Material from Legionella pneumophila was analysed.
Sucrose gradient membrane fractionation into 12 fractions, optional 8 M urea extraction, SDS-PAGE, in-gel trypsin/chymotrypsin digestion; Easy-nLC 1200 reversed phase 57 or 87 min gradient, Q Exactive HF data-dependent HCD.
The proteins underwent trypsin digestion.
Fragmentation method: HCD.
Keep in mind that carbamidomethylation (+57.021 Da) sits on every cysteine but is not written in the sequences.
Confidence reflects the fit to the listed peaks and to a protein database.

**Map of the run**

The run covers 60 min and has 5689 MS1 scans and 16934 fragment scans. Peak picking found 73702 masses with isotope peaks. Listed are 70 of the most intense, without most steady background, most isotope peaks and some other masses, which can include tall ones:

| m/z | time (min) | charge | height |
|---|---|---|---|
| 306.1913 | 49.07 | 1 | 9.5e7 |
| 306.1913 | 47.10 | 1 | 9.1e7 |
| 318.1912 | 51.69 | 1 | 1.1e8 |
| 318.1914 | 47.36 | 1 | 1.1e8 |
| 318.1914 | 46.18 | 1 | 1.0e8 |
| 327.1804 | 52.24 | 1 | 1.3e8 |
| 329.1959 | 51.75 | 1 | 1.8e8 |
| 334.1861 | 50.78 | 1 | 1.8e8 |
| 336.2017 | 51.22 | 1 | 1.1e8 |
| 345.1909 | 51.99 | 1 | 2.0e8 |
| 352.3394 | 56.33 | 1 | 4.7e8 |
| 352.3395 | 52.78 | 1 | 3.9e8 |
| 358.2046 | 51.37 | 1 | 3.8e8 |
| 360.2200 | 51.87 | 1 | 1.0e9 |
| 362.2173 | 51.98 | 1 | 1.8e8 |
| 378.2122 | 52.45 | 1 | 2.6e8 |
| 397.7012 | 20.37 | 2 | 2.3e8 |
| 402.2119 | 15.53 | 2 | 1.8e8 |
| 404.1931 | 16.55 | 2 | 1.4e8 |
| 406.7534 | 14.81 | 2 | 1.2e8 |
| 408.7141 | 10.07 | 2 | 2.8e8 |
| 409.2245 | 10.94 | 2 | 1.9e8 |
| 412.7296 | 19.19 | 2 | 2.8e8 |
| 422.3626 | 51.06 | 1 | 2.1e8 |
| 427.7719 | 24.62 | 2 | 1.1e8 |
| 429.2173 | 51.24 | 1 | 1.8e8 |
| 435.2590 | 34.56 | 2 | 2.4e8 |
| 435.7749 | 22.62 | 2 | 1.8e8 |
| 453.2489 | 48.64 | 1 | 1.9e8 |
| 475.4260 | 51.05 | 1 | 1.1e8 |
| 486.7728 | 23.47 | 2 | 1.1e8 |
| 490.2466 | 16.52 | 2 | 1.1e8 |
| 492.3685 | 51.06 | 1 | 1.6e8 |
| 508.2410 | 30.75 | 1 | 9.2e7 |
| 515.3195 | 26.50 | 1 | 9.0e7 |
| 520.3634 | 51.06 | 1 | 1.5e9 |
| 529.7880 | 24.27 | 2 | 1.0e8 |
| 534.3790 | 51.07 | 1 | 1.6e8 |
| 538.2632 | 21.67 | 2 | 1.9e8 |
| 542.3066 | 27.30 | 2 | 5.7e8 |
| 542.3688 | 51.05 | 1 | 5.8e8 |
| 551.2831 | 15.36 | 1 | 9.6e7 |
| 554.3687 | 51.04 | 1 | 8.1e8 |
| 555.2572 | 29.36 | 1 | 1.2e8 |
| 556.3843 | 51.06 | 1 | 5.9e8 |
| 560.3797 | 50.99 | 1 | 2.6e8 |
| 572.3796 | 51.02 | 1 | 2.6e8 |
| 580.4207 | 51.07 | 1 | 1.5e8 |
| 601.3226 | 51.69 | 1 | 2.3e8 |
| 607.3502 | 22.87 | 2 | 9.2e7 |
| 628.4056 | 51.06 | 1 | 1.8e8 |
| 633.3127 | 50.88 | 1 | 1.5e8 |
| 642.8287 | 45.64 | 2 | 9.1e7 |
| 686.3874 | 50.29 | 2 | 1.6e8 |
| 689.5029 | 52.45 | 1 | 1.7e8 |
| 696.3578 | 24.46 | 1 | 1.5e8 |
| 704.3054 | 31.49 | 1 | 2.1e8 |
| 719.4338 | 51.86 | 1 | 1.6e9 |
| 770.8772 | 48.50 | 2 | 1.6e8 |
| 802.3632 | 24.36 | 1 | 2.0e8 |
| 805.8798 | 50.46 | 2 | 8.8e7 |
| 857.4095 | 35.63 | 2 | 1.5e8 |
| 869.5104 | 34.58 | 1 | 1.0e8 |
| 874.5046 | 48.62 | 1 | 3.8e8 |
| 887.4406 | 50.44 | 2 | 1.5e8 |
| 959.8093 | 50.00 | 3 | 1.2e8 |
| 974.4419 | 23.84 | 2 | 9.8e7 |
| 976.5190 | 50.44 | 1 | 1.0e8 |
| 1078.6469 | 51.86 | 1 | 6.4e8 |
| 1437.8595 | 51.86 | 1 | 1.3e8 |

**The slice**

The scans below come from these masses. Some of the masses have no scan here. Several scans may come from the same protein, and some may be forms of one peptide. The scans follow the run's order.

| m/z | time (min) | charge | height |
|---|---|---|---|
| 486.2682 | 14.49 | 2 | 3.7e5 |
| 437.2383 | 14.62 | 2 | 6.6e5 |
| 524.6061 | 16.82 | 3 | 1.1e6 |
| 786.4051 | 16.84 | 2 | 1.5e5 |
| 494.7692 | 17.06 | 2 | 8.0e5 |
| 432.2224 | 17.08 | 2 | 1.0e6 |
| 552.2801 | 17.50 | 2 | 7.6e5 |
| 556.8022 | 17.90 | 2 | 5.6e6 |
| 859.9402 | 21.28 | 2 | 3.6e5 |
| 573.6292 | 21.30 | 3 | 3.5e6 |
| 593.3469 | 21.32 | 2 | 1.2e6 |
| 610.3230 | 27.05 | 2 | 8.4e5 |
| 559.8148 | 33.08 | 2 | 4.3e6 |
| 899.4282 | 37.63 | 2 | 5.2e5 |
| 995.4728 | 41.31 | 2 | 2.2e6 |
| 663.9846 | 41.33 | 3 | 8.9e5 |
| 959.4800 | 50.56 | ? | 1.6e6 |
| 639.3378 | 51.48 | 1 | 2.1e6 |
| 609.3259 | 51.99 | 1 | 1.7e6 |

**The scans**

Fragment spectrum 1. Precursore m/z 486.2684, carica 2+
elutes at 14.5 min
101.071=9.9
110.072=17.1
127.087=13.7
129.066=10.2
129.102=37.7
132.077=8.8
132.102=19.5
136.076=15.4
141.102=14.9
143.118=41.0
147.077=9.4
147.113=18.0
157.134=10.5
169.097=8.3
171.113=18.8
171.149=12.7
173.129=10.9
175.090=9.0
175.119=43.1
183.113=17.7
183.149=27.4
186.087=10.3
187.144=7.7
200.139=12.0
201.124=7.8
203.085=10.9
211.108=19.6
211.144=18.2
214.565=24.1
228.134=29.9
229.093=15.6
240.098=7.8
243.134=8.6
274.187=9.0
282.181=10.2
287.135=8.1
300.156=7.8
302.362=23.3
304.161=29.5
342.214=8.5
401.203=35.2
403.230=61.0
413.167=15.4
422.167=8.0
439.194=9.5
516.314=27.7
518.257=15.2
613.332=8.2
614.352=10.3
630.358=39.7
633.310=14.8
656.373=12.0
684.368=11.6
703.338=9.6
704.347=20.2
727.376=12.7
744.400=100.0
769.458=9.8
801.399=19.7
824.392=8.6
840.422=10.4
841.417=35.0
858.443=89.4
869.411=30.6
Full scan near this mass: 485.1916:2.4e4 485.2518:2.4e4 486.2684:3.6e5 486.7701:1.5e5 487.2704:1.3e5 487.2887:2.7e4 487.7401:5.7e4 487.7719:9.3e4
First choice: INNNLVER, confident, 99%
Interpreted peaks:
  175.119 y1
  200.139 a2
  211.108 b2-17
  228.134 b2
  229.093 int(NN)
  287.135 y2-17
  304.161 y2
  403.230 y3
  439.194 b4-17
  516.314 y4
  613.332 y5-17
  630.358 y5
  727.376 y6-17
  744.400 y6
  841.417 y7-17
  858.443 y7

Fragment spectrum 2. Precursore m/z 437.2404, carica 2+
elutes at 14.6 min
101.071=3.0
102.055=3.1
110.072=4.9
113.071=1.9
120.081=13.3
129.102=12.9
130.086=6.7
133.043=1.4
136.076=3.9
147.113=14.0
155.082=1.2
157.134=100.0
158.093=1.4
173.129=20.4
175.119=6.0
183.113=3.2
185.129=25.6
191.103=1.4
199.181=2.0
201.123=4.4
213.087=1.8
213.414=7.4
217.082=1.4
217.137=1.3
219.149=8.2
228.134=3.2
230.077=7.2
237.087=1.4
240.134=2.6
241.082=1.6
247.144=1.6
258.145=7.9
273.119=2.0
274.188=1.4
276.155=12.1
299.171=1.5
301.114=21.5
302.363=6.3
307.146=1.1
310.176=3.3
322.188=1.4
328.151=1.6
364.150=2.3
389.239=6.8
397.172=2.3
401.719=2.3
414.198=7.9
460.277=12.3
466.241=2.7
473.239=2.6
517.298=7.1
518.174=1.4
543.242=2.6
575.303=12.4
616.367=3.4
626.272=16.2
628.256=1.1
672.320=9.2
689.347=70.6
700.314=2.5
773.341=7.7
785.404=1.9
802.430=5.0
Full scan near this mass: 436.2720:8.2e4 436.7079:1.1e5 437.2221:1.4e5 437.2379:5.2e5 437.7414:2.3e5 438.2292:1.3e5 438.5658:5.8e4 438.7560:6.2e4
First choice: ALNDAIEK, confident, 99%
Interpreted peaks:
  102.055 E immonium
  129.102 y1-18
  130.086 y1-17
  147.113 y1
  157.134 a2
  185.129 b2
  228.134 int(LN)
  230.077 int(ND)
  258.145 y2-18
  276.155 y2
  299.171 b3
  301.114 int(NDA)
  389.239 y3
  397.172 b4-17
  401.719 y7^2
  414.198 b4
  460.277 y4
  575.303 y5
  672.320 y6-17
  689.347 y6
  785.404 y7-17
  802.430 y7

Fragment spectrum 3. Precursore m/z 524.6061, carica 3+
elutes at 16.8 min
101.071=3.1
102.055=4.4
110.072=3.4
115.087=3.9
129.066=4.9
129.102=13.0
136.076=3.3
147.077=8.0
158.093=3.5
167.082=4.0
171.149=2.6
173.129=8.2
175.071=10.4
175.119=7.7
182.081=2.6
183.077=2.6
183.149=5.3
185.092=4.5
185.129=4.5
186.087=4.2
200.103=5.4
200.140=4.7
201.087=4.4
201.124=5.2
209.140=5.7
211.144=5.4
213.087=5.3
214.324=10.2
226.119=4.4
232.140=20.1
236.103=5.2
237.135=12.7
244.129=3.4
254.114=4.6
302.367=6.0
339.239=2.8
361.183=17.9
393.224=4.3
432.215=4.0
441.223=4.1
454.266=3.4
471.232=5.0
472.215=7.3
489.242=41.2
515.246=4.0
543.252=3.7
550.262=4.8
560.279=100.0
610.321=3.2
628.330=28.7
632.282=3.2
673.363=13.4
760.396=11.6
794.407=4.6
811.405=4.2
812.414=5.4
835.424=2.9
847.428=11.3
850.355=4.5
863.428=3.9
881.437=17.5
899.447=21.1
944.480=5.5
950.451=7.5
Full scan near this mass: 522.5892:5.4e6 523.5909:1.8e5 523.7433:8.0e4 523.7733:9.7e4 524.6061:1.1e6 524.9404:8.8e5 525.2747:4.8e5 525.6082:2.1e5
First choice: SSDKPLPSSIAQEGR, confident, 99%
Interpreted peaks:
  101.071 Q immonium
  102.055 E immonium
  147.077 a2
  158.093 y1-17
  167.082 int(PS-18)
  173.129 int(SI-28)
  175.071 b2
  175.119 y1
  183.149 int(PL-28)
  185.092 int(PS)
  185.129 int(IA)
  200.103 int(AQ)
  201.087 b4-17^2
  201.124 int(SI)
  211.144 int(PL)
  232.140 y2
  244.129 int(DK)
  339.239 int(KPL)
  361.183 y3
  441.223 b9-18^2
  454.266 int(DKPL)
  471.232 y4-18
  472.215 y4-17
  489.242 y4
  515.246 b5
  543.252 y5-17
  560.279 y5
  610.321 b6-18
  628.330 b6
  673.363 y6
  760.396 y7
  794.407 b8-18
  812.414 b8
  847.428 y8
  881.437 b9-18
  899.447 b9
  944.480 y9

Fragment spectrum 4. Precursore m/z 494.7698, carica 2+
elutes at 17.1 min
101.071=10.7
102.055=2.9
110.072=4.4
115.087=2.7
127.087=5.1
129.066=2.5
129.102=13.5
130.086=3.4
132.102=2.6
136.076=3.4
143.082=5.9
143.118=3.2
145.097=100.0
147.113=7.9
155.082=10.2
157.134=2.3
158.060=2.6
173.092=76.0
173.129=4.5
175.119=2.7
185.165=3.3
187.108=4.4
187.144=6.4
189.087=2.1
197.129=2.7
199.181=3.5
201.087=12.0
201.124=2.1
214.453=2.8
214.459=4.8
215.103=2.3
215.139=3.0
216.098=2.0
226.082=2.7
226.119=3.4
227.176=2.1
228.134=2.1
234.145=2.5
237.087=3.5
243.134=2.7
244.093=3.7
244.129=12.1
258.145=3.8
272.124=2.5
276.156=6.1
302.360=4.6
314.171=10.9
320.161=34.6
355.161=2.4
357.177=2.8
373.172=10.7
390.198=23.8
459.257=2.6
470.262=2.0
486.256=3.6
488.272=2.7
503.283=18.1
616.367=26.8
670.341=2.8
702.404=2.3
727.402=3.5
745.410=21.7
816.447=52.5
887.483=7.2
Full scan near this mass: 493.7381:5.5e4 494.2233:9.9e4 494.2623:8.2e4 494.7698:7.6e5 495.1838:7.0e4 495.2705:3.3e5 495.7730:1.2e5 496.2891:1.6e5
First choice: TAAELINEK, confident, 99%
Interpreted peaks:
  102.055 E immonium
  115.087 int(AA-28)
  129.102 y1-18
  130.086 y1-17
  143.082 int(AA)
  145.097 a2
  147.113 y1
  155.082 b2-18
  173.092 b2
  199.181 int(LI-28)
  201.087 int(AE)
  215.139 int(EL-28)
  216.098 int(NE-28)
  226.082 int(NE-18)
  226.119 b3-18
  227.176 int(LI)
  228.134 int(IN)
  243.134 int(EL)
  244.093 int(NE)
  244.129 b3
  258.145 y2-18
  272.124 int(AAE)
  276.156 y2
  314.171 int(AEL)
  355.161 b4-18
  357.177 int(INE)
  373.172 b4
  390.198 y3
  470.262 int(ELIN)
  486.256 b5
  503.283 y4
  616.367 y5
  727.402 y6-18
  745.410 y6
  816.447 y7
  887.483 y8

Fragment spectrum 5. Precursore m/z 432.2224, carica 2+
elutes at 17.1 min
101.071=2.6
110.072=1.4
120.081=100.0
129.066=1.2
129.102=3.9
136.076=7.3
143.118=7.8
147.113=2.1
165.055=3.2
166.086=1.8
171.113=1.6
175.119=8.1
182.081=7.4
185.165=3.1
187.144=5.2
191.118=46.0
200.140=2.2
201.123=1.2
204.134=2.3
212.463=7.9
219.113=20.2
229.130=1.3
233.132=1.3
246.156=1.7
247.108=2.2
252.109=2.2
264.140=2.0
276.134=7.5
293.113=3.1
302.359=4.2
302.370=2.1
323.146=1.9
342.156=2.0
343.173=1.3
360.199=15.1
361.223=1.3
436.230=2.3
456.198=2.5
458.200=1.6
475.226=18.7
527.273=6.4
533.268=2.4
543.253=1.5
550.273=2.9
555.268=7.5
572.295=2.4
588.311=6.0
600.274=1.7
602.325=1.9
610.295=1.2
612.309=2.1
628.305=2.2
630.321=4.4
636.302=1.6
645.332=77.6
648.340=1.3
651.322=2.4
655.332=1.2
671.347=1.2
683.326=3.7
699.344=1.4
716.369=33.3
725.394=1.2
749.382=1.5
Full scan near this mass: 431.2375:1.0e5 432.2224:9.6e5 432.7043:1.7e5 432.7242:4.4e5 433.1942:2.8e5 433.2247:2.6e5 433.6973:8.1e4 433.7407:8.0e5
First choice: FAGIDNAR, confident, 99%
Interpreted peaks:
  101.071 int(AG-28)
  120.081 F immonium
  129.066 int(AG)
  143.118 int(GI-28)
  171.113 int(GI)
  175.119 y1
  191.118 a2
  219.113 b2
  229.130 y2-17
  246.156 y2
  276.134 b3
  343.173 y3-17
  360.199 y3
  458.200 y4-17
  475.226 y4
  588.311 y5
  600.274 b6-18
  628.305 y6-17
  645.332 y6
  699.344 y7-17
  716.369 y7

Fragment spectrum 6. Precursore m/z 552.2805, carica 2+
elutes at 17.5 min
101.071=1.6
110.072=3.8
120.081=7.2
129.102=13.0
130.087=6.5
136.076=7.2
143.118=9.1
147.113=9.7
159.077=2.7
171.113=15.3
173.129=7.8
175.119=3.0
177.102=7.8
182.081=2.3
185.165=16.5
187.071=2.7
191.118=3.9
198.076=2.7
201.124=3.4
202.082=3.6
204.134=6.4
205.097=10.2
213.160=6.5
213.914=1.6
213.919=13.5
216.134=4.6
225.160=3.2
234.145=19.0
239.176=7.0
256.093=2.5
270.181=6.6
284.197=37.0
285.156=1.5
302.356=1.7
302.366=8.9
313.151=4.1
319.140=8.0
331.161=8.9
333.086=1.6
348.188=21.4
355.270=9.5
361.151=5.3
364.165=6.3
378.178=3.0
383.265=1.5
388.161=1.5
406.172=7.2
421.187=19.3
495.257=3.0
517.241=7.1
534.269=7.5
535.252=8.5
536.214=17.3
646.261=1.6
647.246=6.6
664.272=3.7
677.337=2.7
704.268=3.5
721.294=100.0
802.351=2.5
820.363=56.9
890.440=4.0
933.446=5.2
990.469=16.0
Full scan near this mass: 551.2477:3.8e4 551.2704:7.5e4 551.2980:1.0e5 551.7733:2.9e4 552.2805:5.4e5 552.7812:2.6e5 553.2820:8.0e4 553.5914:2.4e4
First choice: LGIVGQN(+0.98)GCGK, confident, 99%
Interpreted peaks:
  101.071 Q immonium
  129.102 y1-18
  130.087 y1-17
  143.118 a2
  147.113 y1
  171.113 b2
  185.165 int(IV-28)
  204.134 y2
  213.160 int(IV)
  270.181 int(GIV)
  284.197 b3
  285.156 int(VGQ)
  333.086 int(N(+0.98)GC)
  355.270 a4
  361.151 y7^2
  364.165 y3
  383.265 b4
  421.187 y4
  536.214 y5
  647.246 y6-17
  664.272 y6
  704.268 y7-17
  721.294 y7
  820.363 y8
  933.446 y9
  990.469 y10

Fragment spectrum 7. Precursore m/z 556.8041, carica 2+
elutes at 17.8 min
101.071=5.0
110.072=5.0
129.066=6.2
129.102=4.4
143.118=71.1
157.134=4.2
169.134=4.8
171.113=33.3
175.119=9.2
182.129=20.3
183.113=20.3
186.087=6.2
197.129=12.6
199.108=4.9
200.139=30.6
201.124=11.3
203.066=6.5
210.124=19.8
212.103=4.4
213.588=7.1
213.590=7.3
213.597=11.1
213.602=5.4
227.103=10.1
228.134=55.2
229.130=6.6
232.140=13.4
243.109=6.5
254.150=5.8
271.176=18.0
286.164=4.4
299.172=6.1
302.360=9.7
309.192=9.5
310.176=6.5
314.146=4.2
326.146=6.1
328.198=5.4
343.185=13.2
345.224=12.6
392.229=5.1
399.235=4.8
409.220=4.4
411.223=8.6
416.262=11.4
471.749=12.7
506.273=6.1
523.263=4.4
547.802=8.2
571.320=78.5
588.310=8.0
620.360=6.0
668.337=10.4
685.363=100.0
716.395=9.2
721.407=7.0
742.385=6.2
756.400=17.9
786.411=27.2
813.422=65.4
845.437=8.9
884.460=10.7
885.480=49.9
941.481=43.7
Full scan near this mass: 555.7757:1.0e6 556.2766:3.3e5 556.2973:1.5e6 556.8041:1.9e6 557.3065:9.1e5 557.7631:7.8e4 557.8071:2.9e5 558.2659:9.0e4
First choice: QVVTPGDQLR, fairly confident, 90%
Interpreted peaks:
  101.071 a1
  175.119 y1
  200.139 a2
  210.124 b2-18
  228.134 b2
  271.176 y2-17
  309.192 b3-18
  310.176 b3-17
  343.185 y6^2
  399.235 y3-17
  411.223 b4-17
  416.262 y3
  547.802 precursor-18^2
  588.310 y5
  668.337 y6-17
  685.363 y6
  786.411 y7
  885.480 y8

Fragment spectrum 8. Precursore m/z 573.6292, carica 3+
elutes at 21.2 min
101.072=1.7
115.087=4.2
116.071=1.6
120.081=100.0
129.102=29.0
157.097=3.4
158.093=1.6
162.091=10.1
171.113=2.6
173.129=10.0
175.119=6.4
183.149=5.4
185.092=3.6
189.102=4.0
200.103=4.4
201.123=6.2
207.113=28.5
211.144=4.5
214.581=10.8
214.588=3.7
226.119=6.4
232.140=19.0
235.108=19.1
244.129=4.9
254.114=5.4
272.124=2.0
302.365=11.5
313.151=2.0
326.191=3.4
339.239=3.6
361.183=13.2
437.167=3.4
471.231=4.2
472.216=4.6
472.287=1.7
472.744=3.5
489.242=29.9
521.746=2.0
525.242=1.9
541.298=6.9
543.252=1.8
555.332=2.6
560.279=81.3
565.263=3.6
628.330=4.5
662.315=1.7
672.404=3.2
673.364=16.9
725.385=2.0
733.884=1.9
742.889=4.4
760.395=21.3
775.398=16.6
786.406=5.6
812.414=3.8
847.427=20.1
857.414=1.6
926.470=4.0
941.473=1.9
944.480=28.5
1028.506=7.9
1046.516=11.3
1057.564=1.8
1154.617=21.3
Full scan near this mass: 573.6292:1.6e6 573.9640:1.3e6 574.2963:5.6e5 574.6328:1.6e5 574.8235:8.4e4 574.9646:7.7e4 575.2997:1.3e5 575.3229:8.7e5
Relative to scan 3, this peptide measures about 147.07 Da heavier. The peaks in common include that scan's y2, y3, y4, y5, y6, y7, y8 and y9. Moved by the same mass: that scan's b5 to 662.315 (b6 here), b6 to 775.398 (b7 here), b9 to 1046.516 (b10 here).
First choice: FSSDKPLPSSIAQEGR, confident, 99%
Interpreted peaks:
  101.072 Q immonium
  120.081 F immonium
  157.097 int(PS-28)
  158.093 y1-17
  173.129 int(SI-28)
  175.119 y1
  183.149 int(PL-28)
  185.092 int(PS)
  200.103 int(AQ)
  201.123 int(SI)
  207.113 a2
  211.144 int(PL)
  232.140 y2
  235.108 b2
  244.129 int(DK)
  254.114 int(PSS-18)
  272.124 int(PSS)
  339.239 int(KPL)
  361.183 y3
  437.167 b4
  471.231 y4-18
  472.216 y4-17
  472.744 y9^2
  489.242 y4
  543.252 y5-17
  560.279 y5
  565.263 b5
  662.315 b6
  673.364 y6
  733.884 y14-18^2
  742.889 y14^2
  760.395 y7
  775.398 b7
  786.406 y15^2
  847.427 y8
  926.470 y9-18
  941.473 b9-18
  944.480 y9
  1028.506 b10-18
  1046.516 b10
  1057.564 y10
  1154.617 y11

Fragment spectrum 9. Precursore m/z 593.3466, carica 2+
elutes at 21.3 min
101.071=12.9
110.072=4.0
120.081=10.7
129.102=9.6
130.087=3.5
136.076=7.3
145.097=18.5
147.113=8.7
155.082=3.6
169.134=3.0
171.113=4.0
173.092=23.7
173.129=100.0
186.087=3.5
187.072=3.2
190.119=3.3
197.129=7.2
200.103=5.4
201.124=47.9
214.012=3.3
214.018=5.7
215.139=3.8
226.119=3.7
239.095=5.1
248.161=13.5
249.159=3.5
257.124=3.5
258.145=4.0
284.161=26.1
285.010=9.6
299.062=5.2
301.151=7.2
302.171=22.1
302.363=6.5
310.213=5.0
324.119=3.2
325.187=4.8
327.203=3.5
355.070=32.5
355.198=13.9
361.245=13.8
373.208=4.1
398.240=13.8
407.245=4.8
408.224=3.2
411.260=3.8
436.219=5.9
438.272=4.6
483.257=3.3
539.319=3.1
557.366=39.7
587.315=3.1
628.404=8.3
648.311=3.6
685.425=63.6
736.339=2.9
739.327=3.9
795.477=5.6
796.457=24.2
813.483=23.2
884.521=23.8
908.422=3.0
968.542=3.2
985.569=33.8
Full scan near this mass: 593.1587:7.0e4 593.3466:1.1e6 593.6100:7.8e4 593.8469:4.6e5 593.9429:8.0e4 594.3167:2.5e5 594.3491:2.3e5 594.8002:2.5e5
First choice: SITAQGAPVLTK, confident, 99%
Interpreted peaks:
  101.071 Q immonium
  129.102 y1-18
  130.087 y1-17
  145.097 int(TA-28)
  147.113 y1
  155.082 int(TA-18)
  169.134 int(PV-28)
  173.092 int(TA)
  173.129 a2
  186.087 int(QG)
  197.129 int(PV)
  200.103 int(AQ)
  201.124 b2
  215.139 int(IT)
  226.119 int(GAP)
  248.161 y2
  257.124 int(AQG)
  284.161 b3-18
  301.151 int(TAQ)
  302.171 b3
  310.213 int(PVL)
  325.187 int(GAPV)
  355.198 b4-18
  361.245 y3
  373.208 b4
  398.240 y8-18^2
  407.245 y8^2
  411.260 int(PVLT)
  483.257 b5-18
  557.366 y5
  628.404 y6
  685.425 y7
  795.477 y8-18
  796.457 y8-17
  813.483 y8
  884.521 y9
  968.542 y10-17
  985.569 y10

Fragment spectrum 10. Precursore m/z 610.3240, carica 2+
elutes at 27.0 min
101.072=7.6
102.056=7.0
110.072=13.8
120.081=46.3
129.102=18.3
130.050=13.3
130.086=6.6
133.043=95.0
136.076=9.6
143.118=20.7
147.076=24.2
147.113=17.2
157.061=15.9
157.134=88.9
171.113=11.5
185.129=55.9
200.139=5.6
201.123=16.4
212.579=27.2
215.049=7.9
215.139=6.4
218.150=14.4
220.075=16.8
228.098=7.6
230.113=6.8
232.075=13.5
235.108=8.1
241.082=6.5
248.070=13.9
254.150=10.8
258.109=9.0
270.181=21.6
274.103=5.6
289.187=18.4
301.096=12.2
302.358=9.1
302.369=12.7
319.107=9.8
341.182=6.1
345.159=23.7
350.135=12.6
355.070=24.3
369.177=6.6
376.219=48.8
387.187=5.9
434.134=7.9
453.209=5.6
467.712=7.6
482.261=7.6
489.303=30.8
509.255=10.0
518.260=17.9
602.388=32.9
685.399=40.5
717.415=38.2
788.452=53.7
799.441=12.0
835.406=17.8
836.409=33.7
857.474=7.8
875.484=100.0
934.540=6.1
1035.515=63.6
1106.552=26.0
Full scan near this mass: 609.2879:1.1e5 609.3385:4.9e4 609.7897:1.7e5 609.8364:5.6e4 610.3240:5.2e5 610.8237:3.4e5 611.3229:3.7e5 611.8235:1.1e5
First choice: LACSADLLSAAK, confident, 99%
Interpreted peaks:
  129.102 y1-18
  130.086 y1-17
  133.043 C(cam) immonium
  147.113 y1
  157.134 a2
  185.129 b2
  200.139 y2-18
  201.123 y2-17
  218.150 y2
  220.075 int(CS-28)
  230.113 int(SAA)
  232.075 int(AC)
  248.070 int(CS)
  274.103 int(SAD)
  289.187 y3
  301.096 int(ACS-18)
  319.107 int(ACS)
  345.159 b3
  376.219 y4
  387.187 int(SADL)
  434.134 int(CSAD)
  489.303 y5
  509.255 y10-18^2
  518.260 y10^2
  602.388 y6
  717.415 y7
  788.452 y8
  857.474 y9-18
  875.484 y9
  1035.515 y10
  1106.552 y11

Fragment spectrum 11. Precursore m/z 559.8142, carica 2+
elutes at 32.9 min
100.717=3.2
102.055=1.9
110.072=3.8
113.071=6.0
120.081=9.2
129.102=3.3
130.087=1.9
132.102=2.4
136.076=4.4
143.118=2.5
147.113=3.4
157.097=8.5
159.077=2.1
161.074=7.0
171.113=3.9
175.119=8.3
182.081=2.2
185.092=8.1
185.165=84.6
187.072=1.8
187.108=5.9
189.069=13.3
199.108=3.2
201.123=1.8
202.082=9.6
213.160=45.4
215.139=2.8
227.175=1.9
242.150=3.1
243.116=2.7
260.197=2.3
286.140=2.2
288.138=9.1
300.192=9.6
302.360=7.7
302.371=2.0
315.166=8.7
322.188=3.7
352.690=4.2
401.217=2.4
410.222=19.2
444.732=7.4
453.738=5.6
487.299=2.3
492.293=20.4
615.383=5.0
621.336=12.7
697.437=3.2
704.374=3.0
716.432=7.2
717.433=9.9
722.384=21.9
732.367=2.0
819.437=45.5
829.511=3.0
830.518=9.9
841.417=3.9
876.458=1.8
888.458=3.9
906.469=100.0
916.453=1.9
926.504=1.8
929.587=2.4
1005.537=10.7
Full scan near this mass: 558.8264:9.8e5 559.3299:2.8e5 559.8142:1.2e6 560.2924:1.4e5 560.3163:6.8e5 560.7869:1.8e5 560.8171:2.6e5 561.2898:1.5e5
First choice: IVSPTEGLFR, confident, 99%
Interpreted peaks:
  102.055 E immonium
  120.081 F immonium
  143.118 int(GL-28)
  157.097 int(SP-28)
  159.077 int(EG-28)
  171.113 int(GL)
  175.119 y1
  185.092 int(SP)
  185.165 a2
  187.072 int(EG)
  187.108 int(VS)
  199.108 int(PT)
  213.160 b2
  286.140 int(SPT)
  300.192 b3
  322.188 y2
  352.690 y6-18^2
  401.217 y7-18^2
  410.222 y7^2
  444.732 y8-18^2
  453.738 y8^2
  492.293 y4
  621.336 y5
  704.374 y6-18
  722.384 y6
  819.437 y7
  888.458 y8-18
  906.469 y8
  926.504 b9-18
  1005.537 y9
Looks chimeric with: GMVLTGGGALLK, charge 2, m/z 558.83; its peaks: y1 147.113, b2 189.069, y2 260.197, b3 288.138, y7 615.383, y8 716.432, y9 829.511

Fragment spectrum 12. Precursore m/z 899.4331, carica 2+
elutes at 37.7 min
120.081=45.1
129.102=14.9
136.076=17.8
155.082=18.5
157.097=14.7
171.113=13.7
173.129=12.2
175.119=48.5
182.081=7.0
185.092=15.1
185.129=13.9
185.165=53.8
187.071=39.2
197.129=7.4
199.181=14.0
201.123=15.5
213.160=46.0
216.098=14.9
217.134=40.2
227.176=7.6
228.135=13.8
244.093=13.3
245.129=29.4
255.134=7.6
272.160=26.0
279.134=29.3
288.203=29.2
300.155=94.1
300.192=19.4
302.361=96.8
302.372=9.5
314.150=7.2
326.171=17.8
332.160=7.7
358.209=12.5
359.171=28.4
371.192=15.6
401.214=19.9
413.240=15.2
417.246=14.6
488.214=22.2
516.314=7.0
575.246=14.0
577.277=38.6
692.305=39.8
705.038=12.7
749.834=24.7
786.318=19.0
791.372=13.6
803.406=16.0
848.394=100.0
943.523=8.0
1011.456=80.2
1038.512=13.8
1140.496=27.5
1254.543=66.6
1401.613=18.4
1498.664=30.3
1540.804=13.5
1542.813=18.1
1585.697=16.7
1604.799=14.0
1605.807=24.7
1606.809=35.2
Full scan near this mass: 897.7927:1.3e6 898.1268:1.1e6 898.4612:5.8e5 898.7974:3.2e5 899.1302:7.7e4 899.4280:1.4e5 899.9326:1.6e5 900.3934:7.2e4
First choice: VLSPFNEYGVDCEIR, confident, 99%
Interpreted peaks:
  120.081 F immonium
  129.102 int(GV-28)
  136.076 Y immonium
  157.097 int(GV)
  173.129 int(LS-28)
  175.119 y1
  185.092 int(SP)
  185.165 a2
  201.123 int(LS)
  213.160 b2
  216.098 int(NE-28)
  217.134 int(PF-28)
  244.093 int(NE)
  245.129 int(PF)
  288.203 y2
  300.192 b3
  314.150 int(SPF-18)
  332.160 int(SPF)
  359.171 int(PFN)
  417.246 y3
  488.214 int(PFNE)
  577.277 y4
  692.305 y5
  749.834 y12^2
  791.372 y6
  848.394 y7
  1011.456 y8
  1140.496 y9
  1254.543 y10
  1401.613 y11
  1498.664 y12
  1585.697 y13

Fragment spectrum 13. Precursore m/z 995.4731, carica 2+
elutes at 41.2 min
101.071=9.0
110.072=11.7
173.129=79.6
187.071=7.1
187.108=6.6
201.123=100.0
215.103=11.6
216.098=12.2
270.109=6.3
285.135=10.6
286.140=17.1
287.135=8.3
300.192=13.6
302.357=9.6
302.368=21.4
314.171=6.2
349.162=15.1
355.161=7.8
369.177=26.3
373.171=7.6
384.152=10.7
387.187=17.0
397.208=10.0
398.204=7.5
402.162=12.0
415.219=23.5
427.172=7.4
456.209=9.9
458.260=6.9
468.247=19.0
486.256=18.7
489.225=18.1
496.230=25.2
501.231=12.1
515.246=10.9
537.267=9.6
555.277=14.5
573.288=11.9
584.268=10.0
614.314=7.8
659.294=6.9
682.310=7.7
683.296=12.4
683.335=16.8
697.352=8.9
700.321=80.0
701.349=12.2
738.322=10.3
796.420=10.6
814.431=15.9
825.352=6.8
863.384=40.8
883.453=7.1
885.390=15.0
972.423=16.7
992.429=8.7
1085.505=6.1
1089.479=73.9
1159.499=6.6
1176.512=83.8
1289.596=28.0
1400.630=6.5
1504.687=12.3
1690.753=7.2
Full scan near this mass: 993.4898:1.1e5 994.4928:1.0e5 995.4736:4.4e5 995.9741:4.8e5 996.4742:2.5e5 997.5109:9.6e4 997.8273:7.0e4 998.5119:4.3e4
First choice: TVVDASQISPEYPNHFW, confident, 99%
Interpreted peaks:
  101.071 Q immonium
  110.072 H immonium
  173.129 a2
  187.071 int(DA)
  187.108 int(VD-28)
  201.123 b2
  215.103 int(VD)
  216.098 int(SQ)
  285.135 int(HF)
  286.140 int(VDA)
  287.135 int(ASQ)
  300.192 b3
  314.171 int(VVD)
  349.162 int(PNH)
  373.171 int(VDAS)
  397.208 b4-18
  402.162 int(DASQ)
  415.219 b4
  458.260 a5
  468.247 b5-18
  486.256 b5
  489.225 y3
  496.230 int(PNHF)
  555.277 b6-18
  573.288 b6
  683.296 y5-17
  683.335 b7-18
  700.321 y5
  701.349 b7
  738.322 int(PEYPNH)
  796.420 b8-18
  814.431 b8
  863.384 y6
  883.453 b9-18
  992.429 y7
  1089.479 y8
  1176.512 y9
  1289.596 y10
  1400.630 y11-17
  1504.687 y12
  1690.753 y14

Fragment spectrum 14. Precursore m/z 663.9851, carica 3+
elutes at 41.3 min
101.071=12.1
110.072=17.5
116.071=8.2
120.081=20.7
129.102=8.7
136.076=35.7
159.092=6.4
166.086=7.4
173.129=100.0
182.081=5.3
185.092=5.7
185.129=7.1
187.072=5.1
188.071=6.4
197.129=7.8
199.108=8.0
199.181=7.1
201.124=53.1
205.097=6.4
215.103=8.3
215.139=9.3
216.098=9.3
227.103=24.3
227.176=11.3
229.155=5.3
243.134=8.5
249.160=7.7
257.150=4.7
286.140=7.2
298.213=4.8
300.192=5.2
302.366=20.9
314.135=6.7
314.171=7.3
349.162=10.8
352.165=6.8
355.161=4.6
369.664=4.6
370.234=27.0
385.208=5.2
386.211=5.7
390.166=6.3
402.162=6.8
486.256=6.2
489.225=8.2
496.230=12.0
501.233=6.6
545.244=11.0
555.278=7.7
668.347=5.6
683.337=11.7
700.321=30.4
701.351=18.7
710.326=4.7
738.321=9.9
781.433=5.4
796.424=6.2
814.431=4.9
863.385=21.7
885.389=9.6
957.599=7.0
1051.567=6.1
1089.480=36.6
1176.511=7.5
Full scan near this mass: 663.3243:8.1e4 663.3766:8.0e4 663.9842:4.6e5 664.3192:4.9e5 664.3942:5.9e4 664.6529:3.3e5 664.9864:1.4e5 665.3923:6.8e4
Same neutral mass as scan 13, in a different charge state and at about the same time. The peaks in common include scan 13's b5, b7, b8, y3, y5, y6, y8 and y9.
First choice: TVVDASQISPEYPNHFW, confident, 99%
Interpreted peaks:
  101.071 Q immonium
  110.072 H immonium
  120.081 F immonium
  136.076 Y immonium
  159.092 W immonium
  173.129 a2
  185.092 int(SP)
  187.072 int(DA)
  199.108 int(PE-28)
  201.124 b2
  205.097 y1
  215.103 int(VD)
  216.098 int(SQ)
  227.103 int(PE)
  286.140 int(VDA)
  300.192 b3
  314.135 int(SPE)
  314.171 int(VVD)
  349.162 int(PNH)
  352.165 y2
  385.208 int(VVDA)
  390.166 int(PEY)
  402.162 int(DASQ)
  486.256 b5
  489.225 y3
  496.230 int(PNHF)
  545.244 y8^2
  555.278 b6-18
  683.337 b7-18
  700.321 y5
  701.351 b7
  738.321 int(PEYPNH)
  796.424 b8-18
  814.431 b8
  863.385 y6
  1089.480 y8
  1176.511 y9

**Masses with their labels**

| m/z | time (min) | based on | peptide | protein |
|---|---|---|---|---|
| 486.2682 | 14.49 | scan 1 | INNNLVER | Gfo/Idh/MocA family oxidoreductase (A0AAN5PED4) |
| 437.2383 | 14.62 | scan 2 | ALNDAIEK | icmQ |
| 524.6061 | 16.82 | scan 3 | SSDKPLPSSIAQEGR | Polysaccharide ABC transporter, ATP binding protein (Q5ZXF8) |
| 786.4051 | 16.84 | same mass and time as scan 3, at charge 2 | SSDKPLPSSIAQEGR | Polysaccharide ABC transporter, ATP binding protein (Q5ZXF8) |
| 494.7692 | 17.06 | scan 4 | TAAELINEK | Polysaccharide ABC transporter, ATP binding protein (Q5ZXF8) |
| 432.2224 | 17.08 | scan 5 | FAGIDNAR | fabZ |
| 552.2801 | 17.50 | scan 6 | LGIVGQN(+0.98)GCGK | Polysaccharide ABC transporter, ATP binding protein (Q5ZXF8) |
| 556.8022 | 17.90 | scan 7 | QVVTPGDQLR | fabZ |
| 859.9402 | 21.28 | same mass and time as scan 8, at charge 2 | FSSDKPLPSSIAQEGR | Polysaccharide ABC transporter, ATP binding protein (Q5ZXF8) |
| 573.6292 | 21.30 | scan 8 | FSSDKPLPSSIAQEGR | Polysaccharide ABC transporter, ATP binding protein (Q5ZXF8) |
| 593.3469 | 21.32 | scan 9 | SITAQGAPVLTK | Gfo/Idh/MocA family oxidoreductase (A0AAN5PED4) |
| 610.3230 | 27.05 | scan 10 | LACSADLLSAAK | fabZ |
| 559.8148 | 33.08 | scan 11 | IVSPTEGLFR | Polysaccharide ABC transporter, ATP binding protein (Q5ZXF8) |
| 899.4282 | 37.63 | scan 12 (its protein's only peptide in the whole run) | VLSPFNEYGVDCEIR | Class I SAM-dependent methyltransferase (A0AAN2RPW2) (rests on one peptide) |
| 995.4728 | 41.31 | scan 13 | TVVDASQISPEYPNHFW | Polysaccharide ABC transporter, ATP binding protein (Q5ZXF8) |
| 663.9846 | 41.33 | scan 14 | TVVDASQISPEYPNHFW | Polysaccharide ABC transporter, ATP binding protein (Q5ZXF8) |
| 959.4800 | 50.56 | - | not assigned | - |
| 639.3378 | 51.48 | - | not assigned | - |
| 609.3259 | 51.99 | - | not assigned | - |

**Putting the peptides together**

- Scans 1 and 9: 2 peptides of Gfo/Idh/MocA family oxidoreductase (JBJ86_01805, A0AAN5PED4). These scans cover residues 180-191 and 309-316 of its 320 residues.
- Scans 3, 4, 6, 8, 11, 13 and 14: 6 peptides of Polysaccharide ABC transporter, ATP binding protein (lpg0773, Q5ZXF8). These scans cover residues 22-30, 46-78, 93-103 and 113-122 of its 474 residues.
- Scans 5, 7 and 10: 3 peptides of 3-hydroxyacyl-[acyl-carrier-protein] dehydratase FabZ (fabZ, Q5ZY62). These scans cover residues 91-98, 101-110 and 135-146 of its 150 residues.